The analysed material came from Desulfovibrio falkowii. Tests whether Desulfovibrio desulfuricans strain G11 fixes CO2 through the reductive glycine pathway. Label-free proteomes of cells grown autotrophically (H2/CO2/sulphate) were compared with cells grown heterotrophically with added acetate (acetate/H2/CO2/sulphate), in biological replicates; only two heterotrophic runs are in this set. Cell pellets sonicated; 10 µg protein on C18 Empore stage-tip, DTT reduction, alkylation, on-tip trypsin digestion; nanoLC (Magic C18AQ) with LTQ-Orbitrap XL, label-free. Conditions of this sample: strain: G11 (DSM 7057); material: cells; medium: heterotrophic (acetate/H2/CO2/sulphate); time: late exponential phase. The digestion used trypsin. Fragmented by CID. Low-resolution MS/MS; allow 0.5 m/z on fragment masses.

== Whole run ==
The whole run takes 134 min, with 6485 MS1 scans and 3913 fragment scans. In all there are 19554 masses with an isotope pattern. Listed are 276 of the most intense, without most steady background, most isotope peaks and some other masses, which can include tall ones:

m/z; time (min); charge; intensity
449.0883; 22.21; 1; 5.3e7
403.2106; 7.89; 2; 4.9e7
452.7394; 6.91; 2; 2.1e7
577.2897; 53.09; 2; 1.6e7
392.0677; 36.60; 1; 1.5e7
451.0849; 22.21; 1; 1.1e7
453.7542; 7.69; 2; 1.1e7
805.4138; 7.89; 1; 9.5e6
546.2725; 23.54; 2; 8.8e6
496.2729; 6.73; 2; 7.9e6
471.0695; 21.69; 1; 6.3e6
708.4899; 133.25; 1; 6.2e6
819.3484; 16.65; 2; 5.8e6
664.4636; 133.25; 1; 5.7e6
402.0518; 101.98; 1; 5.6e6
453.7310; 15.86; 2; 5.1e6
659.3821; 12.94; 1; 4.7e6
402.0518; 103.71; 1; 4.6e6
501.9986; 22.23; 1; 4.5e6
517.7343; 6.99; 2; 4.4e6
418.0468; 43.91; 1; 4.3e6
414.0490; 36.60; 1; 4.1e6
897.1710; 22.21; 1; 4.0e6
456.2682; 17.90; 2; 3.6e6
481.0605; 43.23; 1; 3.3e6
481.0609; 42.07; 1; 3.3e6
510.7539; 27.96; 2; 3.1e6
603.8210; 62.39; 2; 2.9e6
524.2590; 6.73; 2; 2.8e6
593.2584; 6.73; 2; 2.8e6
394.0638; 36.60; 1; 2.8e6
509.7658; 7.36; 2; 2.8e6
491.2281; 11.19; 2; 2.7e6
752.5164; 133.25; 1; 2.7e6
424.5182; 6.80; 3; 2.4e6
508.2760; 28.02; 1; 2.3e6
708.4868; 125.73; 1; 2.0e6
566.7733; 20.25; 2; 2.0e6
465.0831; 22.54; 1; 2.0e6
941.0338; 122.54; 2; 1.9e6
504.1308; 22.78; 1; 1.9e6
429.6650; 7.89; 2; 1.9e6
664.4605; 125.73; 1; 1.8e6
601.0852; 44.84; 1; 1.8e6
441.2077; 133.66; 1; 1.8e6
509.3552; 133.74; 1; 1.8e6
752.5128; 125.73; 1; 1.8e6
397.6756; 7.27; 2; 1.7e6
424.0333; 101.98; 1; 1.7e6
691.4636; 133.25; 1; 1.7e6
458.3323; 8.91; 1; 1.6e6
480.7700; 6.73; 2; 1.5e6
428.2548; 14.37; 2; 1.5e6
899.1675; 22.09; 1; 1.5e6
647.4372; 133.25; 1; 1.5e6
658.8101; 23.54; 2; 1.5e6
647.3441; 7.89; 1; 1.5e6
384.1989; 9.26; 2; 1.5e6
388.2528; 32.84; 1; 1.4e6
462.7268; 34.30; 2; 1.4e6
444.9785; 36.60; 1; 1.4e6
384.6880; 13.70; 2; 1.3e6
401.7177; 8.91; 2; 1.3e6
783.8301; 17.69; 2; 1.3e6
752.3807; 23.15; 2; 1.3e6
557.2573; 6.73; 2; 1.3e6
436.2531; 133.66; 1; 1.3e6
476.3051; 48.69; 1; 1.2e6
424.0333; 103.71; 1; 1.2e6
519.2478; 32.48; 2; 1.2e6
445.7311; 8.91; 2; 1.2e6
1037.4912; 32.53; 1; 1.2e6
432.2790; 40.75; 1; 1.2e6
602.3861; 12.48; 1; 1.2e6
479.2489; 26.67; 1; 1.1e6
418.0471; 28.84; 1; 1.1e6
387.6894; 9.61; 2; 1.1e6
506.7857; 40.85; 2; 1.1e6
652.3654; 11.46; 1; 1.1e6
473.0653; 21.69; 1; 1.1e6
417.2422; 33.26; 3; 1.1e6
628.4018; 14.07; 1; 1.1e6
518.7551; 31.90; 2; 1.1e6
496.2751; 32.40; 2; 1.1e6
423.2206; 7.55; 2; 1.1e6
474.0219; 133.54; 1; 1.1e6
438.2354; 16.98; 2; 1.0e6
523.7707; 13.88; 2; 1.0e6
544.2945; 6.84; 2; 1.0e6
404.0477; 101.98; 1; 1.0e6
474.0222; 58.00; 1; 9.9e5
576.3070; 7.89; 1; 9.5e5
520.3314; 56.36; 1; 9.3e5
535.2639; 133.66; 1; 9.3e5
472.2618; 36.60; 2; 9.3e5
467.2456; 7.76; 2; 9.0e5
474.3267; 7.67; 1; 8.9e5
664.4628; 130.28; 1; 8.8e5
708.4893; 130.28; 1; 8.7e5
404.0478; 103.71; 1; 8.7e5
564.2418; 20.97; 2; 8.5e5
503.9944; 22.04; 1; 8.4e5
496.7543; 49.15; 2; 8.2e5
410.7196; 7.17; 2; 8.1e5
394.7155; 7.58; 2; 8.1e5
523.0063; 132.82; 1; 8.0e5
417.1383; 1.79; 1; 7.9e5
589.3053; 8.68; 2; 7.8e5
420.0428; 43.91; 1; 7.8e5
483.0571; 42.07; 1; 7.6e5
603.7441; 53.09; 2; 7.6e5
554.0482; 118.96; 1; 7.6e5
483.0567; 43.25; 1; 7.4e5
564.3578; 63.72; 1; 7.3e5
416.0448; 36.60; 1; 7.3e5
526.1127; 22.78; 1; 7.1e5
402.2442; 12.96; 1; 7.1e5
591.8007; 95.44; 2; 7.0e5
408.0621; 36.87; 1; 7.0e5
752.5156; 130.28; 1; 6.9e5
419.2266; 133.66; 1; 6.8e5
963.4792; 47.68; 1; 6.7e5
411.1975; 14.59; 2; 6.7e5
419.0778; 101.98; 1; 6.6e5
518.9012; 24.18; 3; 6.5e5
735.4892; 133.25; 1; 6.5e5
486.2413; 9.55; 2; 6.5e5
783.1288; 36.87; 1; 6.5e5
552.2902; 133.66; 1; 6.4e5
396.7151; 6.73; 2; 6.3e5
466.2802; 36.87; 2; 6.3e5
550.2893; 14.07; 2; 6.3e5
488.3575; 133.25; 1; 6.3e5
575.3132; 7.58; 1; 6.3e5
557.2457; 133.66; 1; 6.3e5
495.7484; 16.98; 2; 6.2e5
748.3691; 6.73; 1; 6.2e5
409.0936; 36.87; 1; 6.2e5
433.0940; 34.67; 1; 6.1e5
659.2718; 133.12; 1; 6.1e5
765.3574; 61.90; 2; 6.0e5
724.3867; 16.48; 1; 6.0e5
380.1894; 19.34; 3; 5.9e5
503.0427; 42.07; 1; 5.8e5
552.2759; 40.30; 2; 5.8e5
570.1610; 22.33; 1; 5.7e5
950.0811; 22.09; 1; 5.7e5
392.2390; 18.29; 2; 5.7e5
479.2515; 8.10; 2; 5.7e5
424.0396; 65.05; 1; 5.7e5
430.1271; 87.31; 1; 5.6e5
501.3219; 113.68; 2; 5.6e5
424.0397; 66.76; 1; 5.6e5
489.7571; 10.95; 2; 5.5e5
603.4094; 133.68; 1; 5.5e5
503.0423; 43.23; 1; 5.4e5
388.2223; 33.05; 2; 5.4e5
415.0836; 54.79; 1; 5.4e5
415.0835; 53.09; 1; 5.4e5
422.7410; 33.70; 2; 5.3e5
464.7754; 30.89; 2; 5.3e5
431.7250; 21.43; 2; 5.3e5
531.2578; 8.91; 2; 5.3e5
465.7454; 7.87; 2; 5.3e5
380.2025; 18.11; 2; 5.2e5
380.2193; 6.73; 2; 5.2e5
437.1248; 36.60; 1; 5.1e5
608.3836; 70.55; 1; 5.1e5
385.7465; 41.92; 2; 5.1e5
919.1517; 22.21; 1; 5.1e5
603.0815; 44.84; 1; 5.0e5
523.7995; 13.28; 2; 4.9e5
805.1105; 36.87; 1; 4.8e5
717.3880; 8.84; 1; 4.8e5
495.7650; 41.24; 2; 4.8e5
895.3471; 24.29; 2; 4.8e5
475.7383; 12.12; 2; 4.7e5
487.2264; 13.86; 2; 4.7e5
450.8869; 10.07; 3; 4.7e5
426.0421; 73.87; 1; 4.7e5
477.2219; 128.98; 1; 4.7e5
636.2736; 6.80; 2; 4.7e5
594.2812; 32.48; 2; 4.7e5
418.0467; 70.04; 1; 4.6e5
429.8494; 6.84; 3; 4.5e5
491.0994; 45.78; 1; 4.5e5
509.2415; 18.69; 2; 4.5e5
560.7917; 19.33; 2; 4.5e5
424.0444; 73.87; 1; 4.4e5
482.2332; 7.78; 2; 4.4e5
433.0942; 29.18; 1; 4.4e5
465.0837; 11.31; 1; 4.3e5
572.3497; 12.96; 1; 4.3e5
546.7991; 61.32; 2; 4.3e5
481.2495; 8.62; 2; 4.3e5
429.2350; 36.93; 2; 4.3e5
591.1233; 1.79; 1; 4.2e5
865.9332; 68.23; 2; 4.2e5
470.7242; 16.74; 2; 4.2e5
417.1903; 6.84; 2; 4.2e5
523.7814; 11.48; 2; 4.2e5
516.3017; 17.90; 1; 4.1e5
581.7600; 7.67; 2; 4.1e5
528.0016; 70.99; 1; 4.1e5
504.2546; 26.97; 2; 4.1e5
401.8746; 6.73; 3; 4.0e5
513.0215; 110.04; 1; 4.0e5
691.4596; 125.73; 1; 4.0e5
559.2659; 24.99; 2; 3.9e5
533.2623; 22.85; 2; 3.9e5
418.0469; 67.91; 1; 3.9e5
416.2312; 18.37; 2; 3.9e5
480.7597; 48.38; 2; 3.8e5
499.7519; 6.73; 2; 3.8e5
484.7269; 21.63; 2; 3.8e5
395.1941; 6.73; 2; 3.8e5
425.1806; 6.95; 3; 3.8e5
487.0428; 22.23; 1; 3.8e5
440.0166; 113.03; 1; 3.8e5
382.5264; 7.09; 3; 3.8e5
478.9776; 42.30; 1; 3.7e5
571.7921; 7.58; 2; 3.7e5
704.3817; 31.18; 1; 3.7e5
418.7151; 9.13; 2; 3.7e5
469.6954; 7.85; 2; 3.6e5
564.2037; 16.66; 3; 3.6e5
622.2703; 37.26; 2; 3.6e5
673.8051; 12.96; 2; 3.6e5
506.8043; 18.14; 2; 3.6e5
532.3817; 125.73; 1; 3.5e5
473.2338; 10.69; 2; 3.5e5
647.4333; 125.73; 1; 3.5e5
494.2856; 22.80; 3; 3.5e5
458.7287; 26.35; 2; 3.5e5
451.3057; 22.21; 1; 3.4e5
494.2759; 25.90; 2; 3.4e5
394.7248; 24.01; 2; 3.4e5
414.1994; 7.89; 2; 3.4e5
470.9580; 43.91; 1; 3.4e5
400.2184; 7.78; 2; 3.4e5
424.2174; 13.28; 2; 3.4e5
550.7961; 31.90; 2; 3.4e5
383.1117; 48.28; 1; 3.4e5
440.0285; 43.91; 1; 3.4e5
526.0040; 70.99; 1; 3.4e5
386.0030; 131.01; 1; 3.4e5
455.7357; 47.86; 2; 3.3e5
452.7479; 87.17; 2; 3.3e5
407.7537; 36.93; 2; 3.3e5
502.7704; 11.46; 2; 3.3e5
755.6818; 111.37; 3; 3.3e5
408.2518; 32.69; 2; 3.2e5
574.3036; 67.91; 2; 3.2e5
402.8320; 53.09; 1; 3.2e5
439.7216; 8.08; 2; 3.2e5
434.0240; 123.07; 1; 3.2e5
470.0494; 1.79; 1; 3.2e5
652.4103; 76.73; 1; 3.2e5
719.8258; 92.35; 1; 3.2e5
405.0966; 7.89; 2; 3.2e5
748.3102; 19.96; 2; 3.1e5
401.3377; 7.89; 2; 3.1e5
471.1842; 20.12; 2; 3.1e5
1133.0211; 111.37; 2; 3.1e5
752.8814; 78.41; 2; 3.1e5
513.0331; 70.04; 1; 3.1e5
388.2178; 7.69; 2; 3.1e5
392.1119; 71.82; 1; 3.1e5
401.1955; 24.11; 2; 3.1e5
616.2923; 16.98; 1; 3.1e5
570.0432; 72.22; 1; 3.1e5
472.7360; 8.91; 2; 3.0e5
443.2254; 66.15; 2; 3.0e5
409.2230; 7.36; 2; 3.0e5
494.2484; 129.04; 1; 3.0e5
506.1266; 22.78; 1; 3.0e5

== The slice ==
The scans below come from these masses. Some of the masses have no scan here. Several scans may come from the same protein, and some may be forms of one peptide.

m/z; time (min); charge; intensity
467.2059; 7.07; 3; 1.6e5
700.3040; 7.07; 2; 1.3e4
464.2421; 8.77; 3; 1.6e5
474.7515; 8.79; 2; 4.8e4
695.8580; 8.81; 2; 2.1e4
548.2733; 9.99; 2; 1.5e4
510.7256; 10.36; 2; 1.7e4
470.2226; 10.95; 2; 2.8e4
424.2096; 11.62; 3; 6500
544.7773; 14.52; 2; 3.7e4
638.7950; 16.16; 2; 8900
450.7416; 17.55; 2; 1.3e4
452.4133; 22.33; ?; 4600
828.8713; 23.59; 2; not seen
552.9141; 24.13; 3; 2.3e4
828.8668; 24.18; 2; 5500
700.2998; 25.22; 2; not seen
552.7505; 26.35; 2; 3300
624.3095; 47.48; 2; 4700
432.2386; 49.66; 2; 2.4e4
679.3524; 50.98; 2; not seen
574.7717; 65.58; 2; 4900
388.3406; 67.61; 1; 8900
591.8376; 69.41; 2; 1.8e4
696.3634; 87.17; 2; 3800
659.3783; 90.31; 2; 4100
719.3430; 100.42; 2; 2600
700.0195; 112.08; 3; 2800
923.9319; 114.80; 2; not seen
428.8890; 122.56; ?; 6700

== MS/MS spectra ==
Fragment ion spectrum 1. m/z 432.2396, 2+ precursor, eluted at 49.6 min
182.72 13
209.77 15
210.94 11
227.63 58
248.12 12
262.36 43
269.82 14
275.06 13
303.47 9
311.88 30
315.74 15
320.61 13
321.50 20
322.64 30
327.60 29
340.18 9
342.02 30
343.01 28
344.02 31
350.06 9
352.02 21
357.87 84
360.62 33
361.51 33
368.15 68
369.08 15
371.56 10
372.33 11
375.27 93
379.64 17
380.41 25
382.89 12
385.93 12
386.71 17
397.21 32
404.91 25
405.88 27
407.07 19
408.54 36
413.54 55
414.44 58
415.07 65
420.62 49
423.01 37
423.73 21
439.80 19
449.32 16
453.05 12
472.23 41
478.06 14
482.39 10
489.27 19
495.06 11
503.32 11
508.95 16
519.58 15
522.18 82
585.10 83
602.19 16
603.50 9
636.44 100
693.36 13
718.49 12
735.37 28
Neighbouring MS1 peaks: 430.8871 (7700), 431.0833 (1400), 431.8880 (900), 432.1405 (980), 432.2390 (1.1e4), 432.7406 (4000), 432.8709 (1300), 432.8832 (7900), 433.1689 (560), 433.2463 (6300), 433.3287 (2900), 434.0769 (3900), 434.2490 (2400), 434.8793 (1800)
Peaks accounted for:
375.27: y3 +ISR
522.18: y4 +F
636.44: y5 +N
735.37: y6 +V
368.15: y6++
342.02: b4
489.27: b5 +F
602.19: b6 +I
423.01: precursor-H2O++
Top candidate: GAVNFISR
Posterior probability: 90%
Source protein: Carbon monoxide dehydrogenase (cooS, A0ABQ0EAV4)

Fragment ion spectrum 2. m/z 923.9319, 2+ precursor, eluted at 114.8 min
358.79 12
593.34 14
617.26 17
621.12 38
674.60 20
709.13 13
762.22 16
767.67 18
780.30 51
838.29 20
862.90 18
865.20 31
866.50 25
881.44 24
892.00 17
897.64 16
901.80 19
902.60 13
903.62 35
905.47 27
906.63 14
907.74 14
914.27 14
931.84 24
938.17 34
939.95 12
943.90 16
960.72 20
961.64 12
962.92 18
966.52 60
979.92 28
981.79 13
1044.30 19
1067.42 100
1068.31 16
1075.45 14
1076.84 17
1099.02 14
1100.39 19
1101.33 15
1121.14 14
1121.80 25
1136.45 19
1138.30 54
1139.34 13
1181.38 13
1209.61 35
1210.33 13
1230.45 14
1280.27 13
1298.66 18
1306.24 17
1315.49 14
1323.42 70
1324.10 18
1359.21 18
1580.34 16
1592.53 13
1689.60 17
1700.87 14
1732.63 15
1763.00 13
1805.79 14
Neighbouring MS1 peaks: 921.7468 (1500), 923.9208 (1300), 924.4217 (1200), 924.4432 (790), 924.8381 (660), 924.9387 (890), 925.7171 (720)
Peaks accounted for:
617.26: y5
966.52: y8 +GEY
1138.30: y10 +AT
1209.61: y11 +A
1323.42: y12 +N
866.50: y16++
709.13: b7
881.44: b9 +AT
938.17: b10 +G
1230.45: b12 +EY
1700.87: b16
621.12: b6-NH3
762.22: b8-H2O
780.30: y6 or b8
1067.42: y9 or b11
1139.34: y10 iso1
Top candidate: DGFGFNAATGEYEDLIK
Posterior probability: 90%
Source protein: Chaperonin GroEL (groL, A0ABQ0E6C8)

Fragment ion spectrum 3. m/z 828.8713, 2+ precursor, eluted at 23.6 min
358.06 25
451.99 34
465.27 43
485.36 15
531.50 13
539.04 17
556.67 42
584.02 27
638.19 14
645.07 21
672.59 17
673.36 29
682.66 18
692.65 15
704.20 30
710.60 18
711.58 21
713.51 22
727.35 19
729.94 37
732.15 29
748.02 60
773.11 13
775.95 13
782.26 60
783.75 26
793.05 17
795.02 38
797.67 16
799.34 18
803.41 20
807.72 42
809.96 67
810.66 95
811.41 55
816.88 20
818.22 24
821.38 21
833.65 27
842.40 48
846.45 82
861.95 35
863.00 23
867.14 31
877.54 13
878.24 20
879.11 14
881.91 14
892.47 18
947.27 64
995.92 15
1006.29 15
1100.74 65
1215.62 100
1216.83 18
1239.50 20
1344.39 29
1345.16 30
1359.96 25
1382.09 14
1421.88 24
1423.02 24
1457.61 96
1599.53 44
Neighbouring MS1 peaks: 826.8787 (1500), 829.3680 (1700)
Peaks accounted for:
1100.74: y9
1215.62: y10 +D
1344.39: y11 +E
1457.61: y12 +I
947.27: b9
539.04: b5-H2O
727.35: b7-H2O
Top candidate: AQIEDSTSDYDREK
Posterior probability: 90%
Source protein: Chaperonin GroEL (groL, A0ABQ0E6C8)

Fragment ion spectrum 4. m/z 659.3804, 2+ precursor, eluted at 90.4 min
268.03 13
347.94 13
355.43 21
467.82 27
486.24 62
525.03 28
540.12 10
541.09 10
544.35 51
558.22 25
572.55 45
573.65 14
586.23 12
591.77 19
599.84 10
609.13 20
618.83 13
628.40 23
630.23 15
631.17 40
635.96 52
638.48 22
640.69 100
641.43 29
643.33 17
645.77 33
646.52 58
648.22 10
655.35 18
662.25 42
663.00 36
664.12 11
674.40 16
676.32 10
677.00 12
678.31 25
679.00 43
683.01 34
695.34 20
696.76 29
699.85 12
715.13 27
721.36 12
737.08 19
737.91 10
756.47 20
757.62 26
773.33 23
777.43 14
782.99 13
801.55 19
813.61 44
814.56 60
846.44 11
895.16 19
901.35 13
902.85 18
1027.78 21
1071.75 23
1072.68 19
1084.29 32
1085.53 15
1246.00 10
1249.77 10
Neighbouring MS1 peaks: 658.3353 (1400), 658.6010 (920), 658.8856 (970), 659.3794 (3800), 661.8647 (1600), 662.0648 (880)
Peaks accounted for:
544.35: y5
643.33: y6 +V
756.47: y7 +L
813.61: y8 +G
1027.78: y10 +TI
674.40: b7
773.33: b8 +V
1071.75: b11 +QGL
486.24: b5-H2O
1072.68: b11 iso1
Top candidate: STTTIGLVQGLAR at M+1
Posterior probability: 90%
Source protein: Formate--tetrahydrofolate ligase (fhs, A0ABQ0E724)

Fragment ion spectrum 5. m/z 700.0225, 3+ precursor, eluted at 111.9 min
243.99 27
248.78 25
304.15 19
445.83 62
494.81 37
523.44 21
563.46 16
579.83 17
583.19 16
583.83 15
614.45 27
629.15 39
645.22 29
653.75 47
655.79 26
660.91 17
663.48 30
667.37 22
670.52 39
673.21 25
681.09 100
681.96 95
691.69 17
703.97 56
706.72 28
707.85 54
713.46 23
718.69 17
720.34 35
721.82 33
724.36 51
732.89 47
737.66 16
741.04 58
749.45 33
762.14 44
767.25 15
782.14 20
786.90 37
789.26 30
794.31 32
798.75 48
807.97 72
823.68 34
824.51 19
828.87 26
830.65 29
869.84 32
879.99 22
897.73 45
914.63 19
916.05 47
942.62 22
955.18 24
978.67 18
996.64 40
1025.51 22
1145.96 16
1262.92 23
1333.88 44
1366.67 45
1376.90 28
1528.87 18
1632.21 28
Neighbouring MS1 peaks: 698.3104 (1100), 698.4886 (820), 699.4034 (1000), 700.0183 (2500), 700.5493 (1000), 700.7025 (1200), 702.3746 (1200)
Peaks accounted for: none made
Top candidate: not identified

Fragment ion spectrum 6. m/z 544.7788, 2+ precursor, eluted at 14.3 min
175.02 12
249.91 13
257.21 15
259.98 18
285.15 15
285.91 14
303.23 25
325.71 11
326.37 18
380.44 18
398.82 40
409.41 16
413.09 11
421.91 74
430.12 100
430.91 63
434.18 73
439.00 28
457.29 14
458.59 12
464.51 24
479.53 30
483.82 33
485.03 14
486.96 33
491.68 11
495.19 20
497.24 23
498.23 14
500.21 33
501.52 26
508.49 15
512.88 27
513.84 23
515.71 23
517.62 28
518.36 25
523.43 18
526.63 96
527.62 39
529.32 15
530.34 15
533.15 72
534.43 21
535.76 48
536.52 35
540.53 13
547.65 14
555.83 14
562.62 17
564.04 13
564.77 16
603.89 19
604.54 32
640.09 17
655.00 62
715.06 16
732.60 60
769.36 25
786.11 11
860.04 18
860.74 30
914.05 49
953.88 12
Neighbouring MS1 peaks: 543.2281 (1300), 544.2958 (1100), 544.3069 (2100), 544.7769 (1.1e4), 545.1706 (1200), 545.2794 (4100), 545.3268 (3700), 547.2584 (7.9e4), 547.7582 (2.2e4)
Peaks accounted for:
175.02: y1 +R
303.23: y2 +Q
434.18: y3 +M
533.15: y4 +V
604.54: y5 +A
732.60: y6 +Q
285.15: y2-H2O
769.36: b7-NH3
535.76: precursor-H2O++
Top candidate: VEQQAVMQR
Posterior probability: 99%
Source protein: Formate--tetrahydrofolate ligase (fhs, A0ABQ0E724)

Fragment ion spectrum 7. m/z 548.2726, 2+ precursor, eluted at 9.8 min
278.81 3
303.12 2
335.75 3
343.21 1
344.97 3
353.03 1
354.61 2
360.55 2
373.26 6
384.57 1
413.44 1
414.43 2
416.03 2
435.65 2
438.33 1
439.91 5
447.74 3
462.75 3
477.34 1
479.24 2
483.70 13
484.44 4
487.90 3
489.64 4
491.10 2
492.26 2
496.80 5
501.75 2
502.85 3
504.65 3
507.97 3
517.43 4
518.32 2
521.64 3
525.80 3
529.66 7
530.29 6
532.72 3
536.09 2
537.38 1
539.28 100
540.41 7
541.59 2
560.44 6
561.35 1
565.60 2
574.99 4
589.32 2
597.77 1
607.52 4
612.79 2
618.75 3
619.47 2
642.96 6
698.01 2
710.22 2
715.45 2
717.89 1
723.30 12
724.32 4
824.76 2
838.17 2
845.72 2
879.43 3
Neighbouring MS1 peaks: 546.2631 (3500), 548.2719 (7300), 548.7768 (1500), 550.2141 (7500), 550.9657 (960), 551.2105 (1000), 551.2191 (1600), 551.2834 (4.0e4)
Peaks accounted for:
560.44: y5
723.30: y6 +Y
483.70: y9++ +SGV
373.26: b4
589.32: b6-H2O
539.28: precursor-H2O++
561.35: y5 iso1
724.32: y6 iso1
Top candidate: ESGVYAEGKR
Posterior probability: 99%
Source protein: Cadherin domain-containing protein (Defa_25010, A0ABQ0EBK4)

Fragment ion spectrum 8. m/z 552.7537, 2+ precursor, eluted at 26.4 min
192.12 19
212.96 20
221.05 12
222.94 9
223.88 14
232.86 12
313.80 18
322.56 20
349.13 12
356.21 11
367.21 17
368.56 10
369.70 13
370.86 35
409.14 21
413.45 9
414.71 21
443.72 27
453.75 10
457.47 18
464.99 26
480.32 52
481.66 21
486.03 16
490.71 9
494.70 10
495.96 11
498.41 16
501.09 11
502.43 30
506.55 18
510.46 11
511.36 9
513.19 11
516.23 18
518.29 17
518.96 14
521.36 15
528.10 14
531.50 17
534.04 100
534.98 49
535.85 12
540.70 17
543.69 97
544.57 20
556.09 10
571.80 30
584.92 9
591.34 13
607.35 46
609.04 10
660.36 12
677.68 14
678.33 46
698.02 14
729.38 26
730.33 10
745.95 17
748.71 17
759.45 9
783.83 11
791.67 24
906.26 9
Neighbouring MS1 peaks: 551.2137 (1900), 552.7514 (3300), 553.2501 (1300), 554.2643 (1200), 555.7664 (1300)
Peaks accounted for:
349.13: y2 +C[Propionamide]R
607.35: y4 +EE
678.33: y5 +A
906.26: y7 +DL
502.43: y8++ +P
498.41: b5
480.32: b5-H2O
543.69: precursor-H2O++
Top candidate: TPDLAEEC[Propionamide]R
Posterior probability: 99%
Source protein: Bifunctional protein FolD (folD, A0ABQ0ECZ2)

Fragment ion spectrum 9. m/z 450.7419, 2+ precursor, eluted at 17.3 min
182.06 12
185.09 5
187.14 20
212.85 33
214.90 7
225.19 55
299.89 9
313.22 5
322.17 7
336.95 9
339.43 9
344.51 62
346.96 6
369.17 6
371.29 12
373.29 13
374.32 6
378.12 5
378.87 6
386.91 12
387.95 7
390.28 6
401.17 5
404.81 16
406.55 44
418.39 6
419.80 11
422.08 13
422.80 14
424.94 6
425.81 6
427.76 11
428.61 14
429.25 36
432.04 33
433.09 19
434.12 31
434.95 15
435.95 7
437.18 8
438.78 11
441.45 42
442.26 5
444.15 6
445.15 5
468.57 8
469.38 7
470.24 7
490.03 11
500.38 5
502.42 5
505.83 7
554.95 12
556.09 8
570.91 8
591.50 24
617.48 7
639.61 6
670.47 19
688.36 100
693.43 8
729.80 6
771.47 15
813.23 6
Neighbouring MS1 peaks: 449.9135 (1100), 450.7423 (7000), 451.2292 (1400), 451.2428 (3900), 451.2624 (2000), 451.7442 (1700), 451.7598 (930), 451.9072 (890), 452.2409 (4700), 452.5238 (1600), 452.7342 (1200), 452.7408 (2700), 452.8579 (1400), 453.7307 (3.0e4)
Peaks accounted for:
688.36: y6
344.51: y6++
212.85: b2 +VI
185.09: a2
441.45: precursor-H2O++
Top candidate: VIPDAETR
Posterior probability: 95%
Source protein: Nickel ABC transporter substrate-binding protein (nikA, A0ABQ0E7Y4)

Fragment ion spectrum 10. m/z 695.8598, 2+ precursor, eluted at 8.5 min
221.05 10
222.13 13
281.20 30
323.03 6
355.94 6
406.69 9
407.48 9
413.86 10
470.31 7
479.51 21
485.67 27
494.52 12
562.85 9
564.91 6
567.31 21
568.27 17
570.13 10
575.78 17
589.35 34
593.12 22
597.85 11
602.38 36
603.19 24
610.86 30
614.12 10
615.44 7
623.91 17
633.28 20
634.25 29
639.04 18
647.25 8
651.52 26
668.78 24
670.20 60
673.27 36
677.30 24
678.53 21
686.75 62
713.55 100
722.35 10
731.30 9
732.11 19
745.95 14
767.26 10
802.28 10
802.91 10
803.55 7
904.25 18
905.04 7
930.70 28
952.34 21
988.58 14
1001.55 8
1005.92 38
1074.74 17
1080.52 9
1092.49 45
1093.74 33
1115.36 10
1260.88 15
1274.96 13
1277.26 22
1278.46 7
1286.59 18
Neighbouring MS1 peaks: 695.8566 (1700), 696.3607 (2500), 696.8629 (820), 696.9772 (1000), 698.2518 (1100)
Peaks accounted for:
589.35: y5
803.55: y7 +VD
904.25: y8 +T
1092.49: y10 +ST
610.86: y11++ +Q
802.28: b8
930.70: b9 +K
1001.55: b10 +A
988.58: y9-NH3
281.20: b3-H2O
470.31: b5-NH3
686.75: precursor-H2O++
Top candidate: LGQSTTVDKANEK
Posterior probability: 99%
Source protein: Large ribosomal subunit protein bL35 (rpmI, A0ABQ0EA72)

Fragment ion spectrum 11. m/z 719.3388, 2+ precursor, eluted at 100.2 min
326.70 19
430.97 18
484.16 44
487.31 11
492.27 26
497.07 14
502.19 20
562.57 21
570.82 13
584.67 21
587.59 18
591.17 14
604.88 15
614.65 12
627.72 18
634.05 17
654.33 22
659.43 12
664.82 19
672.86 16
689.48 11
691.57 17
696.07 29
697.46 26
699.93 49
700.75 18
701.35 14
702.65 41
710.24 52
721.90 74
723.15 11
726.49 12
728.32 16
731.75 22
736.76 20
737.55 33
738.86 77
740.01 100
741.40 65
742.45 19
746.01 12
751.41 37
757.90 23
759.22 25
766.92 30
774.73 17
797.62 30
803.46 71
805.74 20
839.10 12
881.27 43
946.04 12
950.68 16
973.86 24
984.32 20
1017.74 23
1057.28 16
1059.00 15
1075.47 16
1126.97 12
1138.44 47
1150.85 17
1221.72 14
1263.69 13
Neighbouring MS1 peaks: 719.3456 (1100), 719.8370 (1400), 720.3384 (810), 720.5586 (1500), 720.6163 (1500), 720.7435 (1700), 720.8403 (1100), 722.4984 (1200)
Peaks accounted for:
492.27: y4
591.17: y5 +V
1138.44: y10
502.19: b5
1075.47: b10
1263.69: b12 +GM
484.16: b5-H2O
710.24: precursor-H2O++
Top candidate: GLETTMDVVEGMR
Posterior probability: 90%
Source protein: Chaperonin GroEL (groL, A0ABQ0E6C8)

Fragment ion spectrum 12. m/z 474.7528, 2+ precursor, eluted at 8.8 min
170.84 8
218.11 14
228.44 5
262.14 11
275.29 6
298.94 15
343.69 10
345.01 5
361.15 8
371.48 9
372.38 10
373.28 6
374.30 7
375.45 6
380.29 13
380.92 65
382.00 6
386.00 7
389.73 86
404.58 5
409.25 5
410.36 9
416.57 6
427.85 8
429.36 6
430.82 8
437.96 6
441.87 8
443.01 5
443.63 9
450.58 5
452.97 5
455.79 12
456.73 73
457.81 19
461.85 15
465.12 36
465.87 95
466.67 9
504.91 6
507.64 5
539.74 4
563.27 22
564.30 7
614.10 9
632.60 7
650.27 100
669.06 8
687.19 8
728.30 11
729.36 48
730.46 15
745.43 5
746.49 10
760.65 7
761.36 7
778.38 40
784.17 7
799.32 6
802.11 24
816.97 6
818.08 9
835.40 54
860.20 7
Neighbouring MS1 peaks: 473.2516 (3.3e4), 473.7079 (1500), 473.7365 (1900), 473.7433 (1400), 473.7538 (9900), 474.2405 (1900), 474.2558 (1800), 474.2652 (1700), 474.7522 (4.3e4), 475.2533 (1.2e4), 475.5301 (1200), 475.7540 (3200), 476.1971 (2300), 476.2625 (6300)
Compared with scan 10, this peptide measures about 442.21 Da lighter. Moved by the same mass, divided by the ion's charge: scan 10's y7 to 361.15 (y3 here), y10 to 650.27 (y6 here), y11++ to 389.73 (y7++ here).
Peaks accounted for:
262.14: y2 +DK
361.15: y3 +V
563.27: y5 +TT
650.27: y6 +S
778.38: y7 +Q
389.73: y7++
835.40: y8 +G
687.19: b7
761.36: y7-NH3
465.87: precursor-H2O++
564.30: y5 iso1
Top candidate: LGQSTTVDK
Posterior probability: 99%
Source protein: Large ribosomal subunit protein bL35 (rpmI, A0ABQ0EA72)

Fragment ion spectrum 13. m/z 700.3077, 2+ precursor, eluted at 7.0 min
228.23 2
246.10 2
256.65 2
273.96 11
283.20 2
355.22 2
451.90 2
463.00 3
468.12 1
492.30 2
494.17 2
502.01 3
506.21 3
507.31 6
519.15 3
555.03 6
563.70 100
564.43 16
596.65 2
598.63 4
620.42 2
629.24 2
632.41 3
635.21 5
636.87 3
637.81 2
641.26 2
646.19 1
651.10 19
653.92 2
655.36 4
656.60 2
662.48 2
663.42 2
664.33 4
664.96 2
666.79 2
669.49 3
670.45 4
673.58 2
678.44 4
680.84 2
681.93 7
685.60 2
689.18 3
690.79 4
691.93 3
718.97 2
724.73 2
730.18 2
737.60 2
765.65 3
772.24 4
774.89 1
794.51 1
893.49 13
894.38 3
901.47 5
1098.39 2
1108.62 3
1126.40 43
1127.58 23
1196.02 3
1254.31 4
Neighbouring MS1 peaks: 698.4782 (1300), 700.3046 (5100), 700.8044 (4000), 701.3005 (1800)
Peaks accounted for:
507.31: y4
635.21: y5 +Q
772.24: y6 +H
901.47: y7 +E
1126.40: y9 +PQ
563.70: y9++
651.10: y10++ +C[Propionamide]
273.96: b2 +VC[Propionamide]
893.49: b7
1108.62: y9-H2O
894.38: b7 iso1
1127.58: y9 iso1
Top candidate: VC[Propionamide]PQEHQC[Propionamide]EGK
Posterior probability: 98%
Source protein: NADPH-dependent glutamate synthase (gltA, A0ABQ0E4Q5)

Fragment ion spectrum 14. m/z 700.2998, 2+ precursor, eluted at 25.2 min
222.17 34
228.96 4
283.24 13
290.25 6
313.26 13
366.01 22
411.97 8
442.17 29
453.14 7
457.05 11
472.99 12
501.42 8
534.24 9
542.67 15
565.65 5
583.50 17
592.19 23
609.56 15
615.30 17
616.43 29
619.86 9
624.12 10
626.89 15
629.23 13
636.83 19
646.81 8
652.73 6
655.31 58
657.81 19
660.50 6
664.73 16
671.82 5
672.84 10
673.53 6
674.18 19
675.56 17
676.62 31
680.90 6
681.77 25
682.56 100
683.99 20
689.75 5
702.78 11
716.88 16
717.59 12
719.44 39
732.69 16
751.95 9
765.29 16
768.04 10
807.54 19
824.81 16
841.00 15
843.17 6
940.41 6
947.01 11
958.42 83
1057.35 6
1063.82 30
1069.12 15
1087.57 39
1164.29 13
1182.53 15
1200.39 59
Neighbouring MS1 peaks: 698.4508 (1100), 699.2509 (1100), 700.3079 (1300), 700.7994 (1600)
Relative to scan 3, the neutral mass is about 257.14 Da lighter. Shifted by that mass: that scan's y9 to 843.17 (y7 here), y10 to 958.42 (y8 here), y11 to 1087.57 (y9 here), y12 to 1200.39 (y10 here).
Peaks accounted for:
290.25: y2 +DR
453.14: y3 +Y
655.31: y5 +SD
843.17: y7 +ST
958.42: y8 +D
1087.57: y9 +E
1200.39: y10 +I
664.73: y11++ +Q
313.26: b3 +AQI
442.17: b4 +E
940.41: y8-H2O
1182.53: y10-H2O
Top candidate: AQIEDSTSDYDR
Posterior probability: 99%
Source protein: Chaperonin GroEL (groL, A0ABQ0E6C8)

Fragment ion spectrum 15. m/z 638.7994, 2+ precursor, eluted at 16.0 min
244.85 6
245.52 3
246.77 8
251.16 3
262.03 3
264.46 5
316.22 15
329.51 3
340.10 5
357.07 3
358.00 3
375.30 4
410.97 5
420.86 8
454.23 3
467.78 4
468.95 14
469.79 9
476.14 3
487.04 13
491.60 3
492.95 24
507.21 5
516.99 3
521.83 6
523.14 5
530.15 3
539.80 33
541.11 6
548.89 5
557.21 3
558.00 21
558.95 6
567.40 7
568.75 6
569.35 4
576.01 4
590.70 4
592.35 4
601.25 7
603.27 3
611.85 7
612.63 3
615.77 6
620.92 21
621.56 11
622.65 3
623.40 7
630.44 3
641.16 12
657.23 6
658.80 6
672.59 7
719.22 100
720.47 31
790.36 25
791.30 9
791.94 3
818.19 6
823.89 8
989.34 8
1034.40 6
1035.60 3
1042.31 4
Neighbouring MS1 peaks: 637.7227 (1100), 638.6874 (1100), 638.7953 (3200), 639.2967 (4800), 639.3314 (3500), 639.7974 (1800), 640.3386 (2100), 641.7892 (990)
Peaks accounted for:
719.22: y7
790.36: y8 +A
1034.40: y10 +DE
358.00: b3 +ELD
487.04: b4 +E
558.00: b5 +A
340.10: b3-H2O
468.95: b4-H2O
530.15: a5
558.95: b5 iso1
791.30: y8 iso1
Top candidate: ELDEAPSTEGTK
Posterior probability: 90%
Source protein: Cadherin domain-containing protein (Defa_25010, A0ABQ0EBK4)

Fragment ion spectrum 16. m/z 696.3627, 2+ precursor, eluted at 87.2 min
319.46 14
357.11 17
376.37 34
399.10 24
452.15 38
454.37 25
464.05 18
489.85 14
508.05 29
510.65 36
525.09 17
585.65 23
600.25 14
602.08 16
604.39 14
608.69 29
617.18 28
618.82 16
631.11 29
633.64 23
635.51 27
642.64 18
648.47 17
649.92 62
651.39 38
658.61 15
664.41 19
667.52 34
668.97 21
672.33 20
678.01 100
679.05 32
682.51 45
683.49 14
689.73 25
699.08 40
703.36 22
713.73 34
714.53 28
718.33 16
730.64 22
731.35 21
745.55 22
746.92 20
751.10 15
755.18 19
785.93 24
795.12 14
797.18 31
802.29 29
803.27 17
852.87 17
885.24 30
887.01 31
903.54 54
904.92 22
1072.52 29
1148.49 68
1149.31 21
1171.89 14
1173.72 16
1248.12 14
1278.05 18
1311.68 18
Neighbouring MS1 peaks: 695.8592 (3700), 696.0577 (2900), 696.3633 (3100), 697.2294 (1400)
Peaks accounted for:
376.37: y4
802.29: y8
903.54: y9 +T
452.15: y9++
1148.49: y11 +NM
357.11: b3 +LEN
1072.52: b10
1173.72: b11 +T
672.33: y7-NH3
803.27: y8 iso1
1149.31: y11 iso1
Top candidate: LENMTLAELGTAK at M+1
Posterior probability: 98%
Source protein: Chaperonin GroEL (groL, A0ABQ0E6C8)

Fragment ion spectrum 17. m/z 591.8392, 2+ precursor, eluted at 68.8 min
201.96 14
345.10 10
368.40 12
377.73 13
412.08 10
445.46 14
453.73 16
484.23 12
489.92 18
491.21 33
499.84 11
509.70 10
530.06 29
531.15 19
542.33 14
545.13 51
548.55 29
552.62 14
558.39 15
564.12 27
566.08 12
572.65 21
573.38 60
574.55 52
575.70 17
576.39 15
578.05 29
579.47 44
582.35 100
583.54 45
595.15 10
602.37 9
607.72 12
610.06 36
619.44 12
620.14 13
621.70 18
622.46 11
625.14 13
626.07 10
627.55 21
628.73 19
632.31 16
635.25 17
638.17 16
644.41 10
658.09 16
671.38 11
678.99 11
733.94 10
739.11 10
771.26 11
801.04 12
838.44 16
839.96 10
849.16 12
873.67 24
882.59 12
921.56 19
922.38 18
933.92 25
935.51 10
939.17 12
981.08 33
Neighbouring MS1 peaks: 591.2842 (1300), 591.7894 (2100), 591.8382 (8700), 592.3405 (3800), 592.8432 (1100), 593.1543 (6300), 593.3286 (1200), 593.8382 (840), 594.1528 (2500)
Peaks accounted for:
345.10: y3 +TPK
545.13: y5 +EA
491.21: y9++
548.55: y10++ +N
201.96: b2 +SN
412.08: b4 +PI
838.44: b8
921.56: b9-H2O
582.35: precursor-H2O++
Top candidate: SNPILLEATPK
Posterior probability: 99%
Source protein: NADPH-dependent glutamate synthase (gltA, A0ABQ0E4Q5)

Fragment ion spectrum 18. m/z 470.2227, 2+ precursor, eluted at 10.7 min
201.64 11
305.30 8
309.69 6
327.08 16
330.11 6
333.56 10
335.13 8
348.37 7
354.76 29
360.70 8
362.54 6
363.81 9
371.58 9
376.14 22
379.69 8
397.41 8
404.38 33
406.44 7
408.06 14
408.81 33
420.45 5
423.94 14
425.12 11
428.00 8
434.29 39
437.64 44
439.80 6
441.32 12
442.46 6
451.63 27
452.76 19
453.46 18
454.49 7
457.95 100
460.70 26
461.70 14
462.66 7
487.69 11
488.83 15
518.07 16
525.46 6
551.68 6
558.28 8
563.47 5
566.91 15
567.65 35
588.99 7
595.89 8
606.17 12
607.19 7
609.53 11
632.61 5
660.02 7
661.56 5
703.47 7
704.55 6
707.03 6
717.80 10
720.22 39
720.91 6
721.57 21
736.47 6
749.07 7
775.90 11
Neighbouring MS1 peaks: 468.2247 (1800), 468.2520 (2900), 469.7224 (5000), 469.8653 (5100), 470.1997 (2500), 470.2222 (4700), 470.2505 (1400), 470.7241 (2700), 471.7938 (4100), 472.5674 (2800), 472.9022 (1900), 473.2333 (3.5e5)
Peaks accounted for:
404.38: y4
567.65: y5 +Y
736.47: b7
Top candidate: ESGVYAEGK
Posterior probability: 90%
Source protein: Cadherin domain-containing protein (Defa_25010, A0ABQ0EBK4)

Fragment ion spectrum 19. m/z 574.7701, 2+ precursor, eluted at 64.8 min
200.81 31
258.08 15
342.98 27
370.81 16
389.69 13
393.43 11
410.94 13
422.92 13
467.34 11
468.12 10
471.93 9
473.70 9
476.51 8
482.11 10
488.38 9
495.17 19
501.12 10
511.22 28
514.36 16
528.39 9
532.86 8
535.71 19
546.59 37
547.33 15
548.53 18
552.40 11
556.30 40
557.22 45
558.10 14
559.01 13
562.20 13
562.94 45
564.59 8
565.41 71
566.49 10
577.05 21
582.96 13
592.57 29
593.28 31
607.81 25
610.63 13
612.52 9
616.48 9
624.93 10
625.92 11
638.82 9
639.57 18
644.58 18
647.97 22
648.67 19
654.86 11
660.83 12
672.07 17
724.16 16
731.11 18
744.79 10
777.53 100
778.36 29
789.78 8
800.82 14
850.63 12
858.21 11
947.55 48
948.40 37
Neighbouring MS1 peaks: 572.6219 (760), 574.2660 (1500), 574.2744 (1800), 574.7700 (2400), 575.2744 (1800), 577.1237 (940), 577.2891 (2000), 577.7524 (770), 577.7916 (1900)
Peaks accounted for:
547.33: y4
777.53: y6 +ET
947.55: y8 +GI
200.81: b2 +AE
258.08: b3 +G
672.07: b7
858.21: b8 +W
482.11: b5-H2O
565.41: precursor-H2O++
778.36: y6 iso1
Top candidate: AEGIETAWDR at M+1
Posterior probability: 99%
Source protein: Carbon monoxide dehydrogenase (cooS, A0ABQ0EAV4)

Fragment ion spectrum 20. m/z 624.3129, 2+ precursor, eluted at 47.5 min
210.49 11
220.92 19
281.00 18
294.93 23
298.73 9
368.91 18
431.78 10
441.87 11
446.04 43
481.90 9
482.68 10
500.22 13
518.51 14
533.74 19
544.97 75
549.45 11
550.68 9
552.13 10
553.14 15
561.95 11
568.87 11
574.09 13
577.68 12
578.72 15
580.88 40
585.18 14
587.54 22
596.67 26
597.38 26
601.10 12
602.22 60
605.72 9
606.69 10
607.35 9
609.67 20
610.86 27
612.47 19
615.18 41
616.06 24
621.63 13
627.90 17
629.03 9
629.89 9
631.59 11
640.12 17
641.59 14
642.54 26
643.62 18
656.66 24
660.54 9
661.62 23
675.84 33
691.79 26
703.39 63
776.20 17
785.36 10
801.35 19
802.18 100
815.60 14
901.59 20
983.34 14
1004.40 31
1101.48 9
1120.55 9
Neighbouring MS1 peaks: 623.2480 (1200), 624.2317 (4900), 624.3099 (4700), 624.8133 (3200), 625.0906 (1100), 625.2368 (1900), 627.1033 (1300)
Peaks accounted for:
703.39: y6
802.18: y7 +V
446.04: b5
544.97: b6 +V
602.22: b7 +G
776.20: b8 +C[Propionamide]
1004.40: b10 +NN
1101.48: b11 +P
615.18: precursor-H2O++
Top candidate: GFAAVVGC[Propionamide]NNPK
Posterior probability: 99%
Source protein: Carbon monoxide dehydrogenase (cooS, A0ABQ0EAV4)

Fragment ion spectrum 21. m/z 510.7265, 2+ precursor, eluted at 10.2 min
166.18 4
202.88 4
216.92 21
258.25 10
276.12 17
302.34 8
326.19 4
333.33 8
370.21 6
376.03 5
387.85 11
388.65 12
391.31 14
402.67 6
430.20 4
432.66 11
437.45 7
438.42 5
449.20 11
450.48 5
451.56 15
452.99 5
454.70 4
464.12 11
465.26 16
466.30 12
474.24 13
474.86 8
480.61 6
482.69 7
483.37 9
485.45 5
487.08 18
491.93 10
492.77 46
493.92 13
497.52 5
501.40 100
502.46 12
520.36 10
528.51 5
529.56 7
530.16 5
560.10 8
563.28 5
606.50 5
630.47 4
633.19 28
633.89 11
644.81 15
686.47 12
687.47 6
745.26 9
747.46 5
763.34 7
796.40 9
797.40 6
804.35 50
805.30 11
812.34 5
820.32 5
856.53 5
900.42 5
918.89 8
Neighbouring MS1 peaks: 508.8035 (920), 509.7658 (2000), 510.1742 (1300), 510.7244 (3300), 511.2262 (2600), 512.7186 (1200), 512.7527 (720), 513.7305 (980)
Peaks accounted for:
276.12: y2 +EK
391.31: y3 +D
520.36: y4 +E
633.19: y5 +L
747.46: y6 +N
804.35: y7 +G
402.67: y7++
216.92: b2 +TD
745.26: b7
370.21: b4-H2O
805.30: y7 iso1
Top candidate: TDGNLEDEK
Posterior probability: 99%
Source protein: Cadherin domain-containing protein (Defa_25010, A0ABQ0EBK4)

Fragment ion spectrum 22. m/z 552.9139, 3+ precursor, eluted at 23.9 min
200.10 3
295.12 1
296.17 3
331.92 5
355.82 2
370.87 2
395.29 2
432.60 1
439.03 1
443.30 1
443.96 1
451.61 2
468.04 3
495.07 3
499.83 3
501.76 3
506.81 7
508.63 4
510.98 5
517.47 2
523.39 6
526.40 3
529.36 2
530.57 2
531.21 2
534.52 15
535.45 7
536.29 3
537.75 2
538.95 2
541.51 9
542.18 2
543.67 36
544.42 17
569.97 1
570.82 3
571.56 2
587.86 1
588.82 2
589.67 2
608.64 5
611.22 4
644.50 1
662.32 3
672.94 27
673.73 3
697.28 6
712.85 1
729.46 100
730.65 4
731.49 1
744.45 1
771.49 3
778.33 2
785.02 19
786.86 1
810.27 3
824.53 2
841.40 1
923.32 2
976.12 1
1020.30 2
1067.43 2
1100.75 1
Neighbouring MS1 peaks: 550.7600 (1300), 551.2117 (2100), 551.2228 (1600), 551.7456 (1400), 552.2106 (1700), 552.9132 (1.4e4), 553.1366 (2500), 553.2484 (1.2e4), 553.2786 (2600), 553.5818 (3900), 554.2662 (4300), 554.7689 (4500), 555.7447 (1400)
Peaks accounted for:
672.94: y11++
729.46: y12++ +I
200.10: b2 +AQ
296.17: b3-NH3
Top candidate: AQIEDSTSDYDREK
Posterior probability: 99%
Source protein: Chaperonin GroEL (groL, A0ABQ0E6C8)

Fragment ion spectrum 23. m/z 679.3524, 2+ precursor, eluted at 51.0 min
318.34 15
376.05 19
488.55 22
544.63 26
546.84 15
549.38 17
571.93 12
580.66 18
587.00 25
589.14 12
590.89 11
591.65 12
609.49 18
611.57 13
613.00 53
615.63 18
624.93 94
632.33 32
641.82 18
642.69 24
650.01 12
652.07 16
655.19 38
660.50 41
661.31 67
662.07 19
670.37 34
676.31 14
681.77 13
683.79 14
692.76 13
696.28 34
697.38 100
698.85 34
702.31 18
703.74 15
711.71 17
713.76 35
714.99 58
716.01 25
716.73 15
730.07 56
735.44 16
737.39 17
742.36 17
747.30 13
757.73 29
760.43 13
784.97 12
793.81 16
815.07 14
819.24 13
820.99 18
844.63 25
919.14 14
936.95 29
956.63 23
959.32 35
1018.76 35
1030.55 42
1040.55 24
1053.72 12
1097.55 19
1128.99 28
Peaks accounted for:
318.34: y3 +GNK
844.63: y8
959.32: y9 +D
1030.55: y10 +A
742.36: b7
1040.55: b10 +QGI
1097.55: b11 +G
670.37: precursor-H2O++
Top candidate: VEVADVEQGIGNK
Posterior probability: 90%
Source protein: Cadherin domain-containing protein (Defa_25010, A0ABQ0EBK4)

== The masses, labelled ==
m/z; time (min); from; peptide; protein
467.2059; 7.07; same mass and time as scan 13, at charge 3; VC[Propionamide]PQEHQC[Propionamide]EGK; gltA
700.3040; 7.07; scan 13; VC[Propionamide]PQEHQC[Propionamide]EGK; gltA
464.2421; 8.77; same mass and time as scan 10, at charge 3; LGQSTTVDKANEK; rpmI
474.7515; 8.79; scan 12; LGQSTTVDK; rpmI
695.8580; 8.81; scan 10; LGQSTTVDKANEK; rpmI
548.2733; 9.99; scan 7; ESGVYAEGKR; Cadherin domain-containing protein (A0ABQ0EBK4)
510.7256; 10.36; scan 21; TDGNLEDEK; Cadherin domain-containing protein (A0ABQ0EBK4)
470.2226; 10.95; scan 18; ESGVYAEGK; Cadherin domain-containing protein (A0ABQ0EBK4)
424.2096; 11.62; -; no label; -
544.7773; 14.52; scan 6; VEQQAVMQR; fhs
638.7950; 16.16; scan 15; ELDEAPSTEGTK; Cadherin domain-containing protein (A0ABQ0EBK4)
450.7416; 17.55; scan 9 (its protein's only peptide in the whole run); VIPDAETR; nikA (rests on one peptide)
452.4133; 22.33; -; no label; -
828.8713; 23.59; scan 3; AQIEDSTSDYDREK; groL
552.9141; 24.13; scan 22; AQIEDSTSDYDREK; groL
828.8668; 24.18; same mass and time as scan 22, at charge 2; AQIEDSTSDYDREK; groL
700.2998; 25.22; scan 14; AQIEDSTSDYDR; groL
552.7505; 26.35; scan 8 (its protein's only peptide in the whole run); TPDLAEEC[Propionamide]R; folD (rests on one peptide)
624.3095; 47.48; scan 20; GFAAVVGC[Propionamide]NNPK; cooS
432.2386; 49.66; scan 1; GAVNFISR; cooS
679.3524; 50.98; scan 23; VEVADVEQGIGNK; Cadherin domain-containing protein (A0ABQ0EBK4)
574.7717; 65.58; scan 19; AEGIETAWDR at M+1; cooS
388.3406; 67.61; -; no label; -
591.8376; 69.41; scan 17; SNPILLEATPK; gltA
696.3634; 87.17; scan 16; LENMTLAELGTAK at M+1; groL
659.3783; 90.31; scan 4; STTTIGLVQGLAR at M+1; fhs
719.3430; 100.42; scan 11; GLETTMDVVEGMR; groL
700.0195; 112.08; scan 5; no label; -
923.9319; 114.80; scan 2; DGFGFNAATGEYEDLIK; groL
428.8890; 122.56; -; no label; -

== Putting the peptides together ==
- Scans 1, 19 and 20: 3 peptides of Carbon monoxide dehydrogenase (cooS, A0ABQ0EAV4). These scans cover residues 26-35, 166-173 and 443-454 of its 631 residues.
- Scans 2, 3, 11, 14, 16 and 22: 5 peptides of Chaperonin GroEL (groL, A0ABQ0E6C8). These scans cover residues 182-194, 309-321, 351-364 and 474-490 of its 549 residues.
- Scans 4 and 6: 2 peptides of Formate--tetrahydrofolate ligase (fhs, A0ABQ0E724). These scans cover residues 48-56 and 81-93 of its 591 residues.
- Scans 7, 15, 18, 21 and 23: 5 peptides of Cadherin domain-containing protein (Defa_25010, A0ABQ0EBK4). These scans cover residues 659-668, 1326-1337, 1467-1479 and 1513-1521 of its 2989 residues.
- Scans 10 and 12: 2 peptides of Large ribosomal subunit protein bL35 (rpmI, A0ABQ0EA72). These scans cover residues 44-56 of its 65 residues.
- Scans 13 and 17: 2 peptides of NADPH-dependent glutamate synthase (gltA, A0ABQ0E4Q5). These scans cover residues 98-108 and 407-417 of its 473 residues.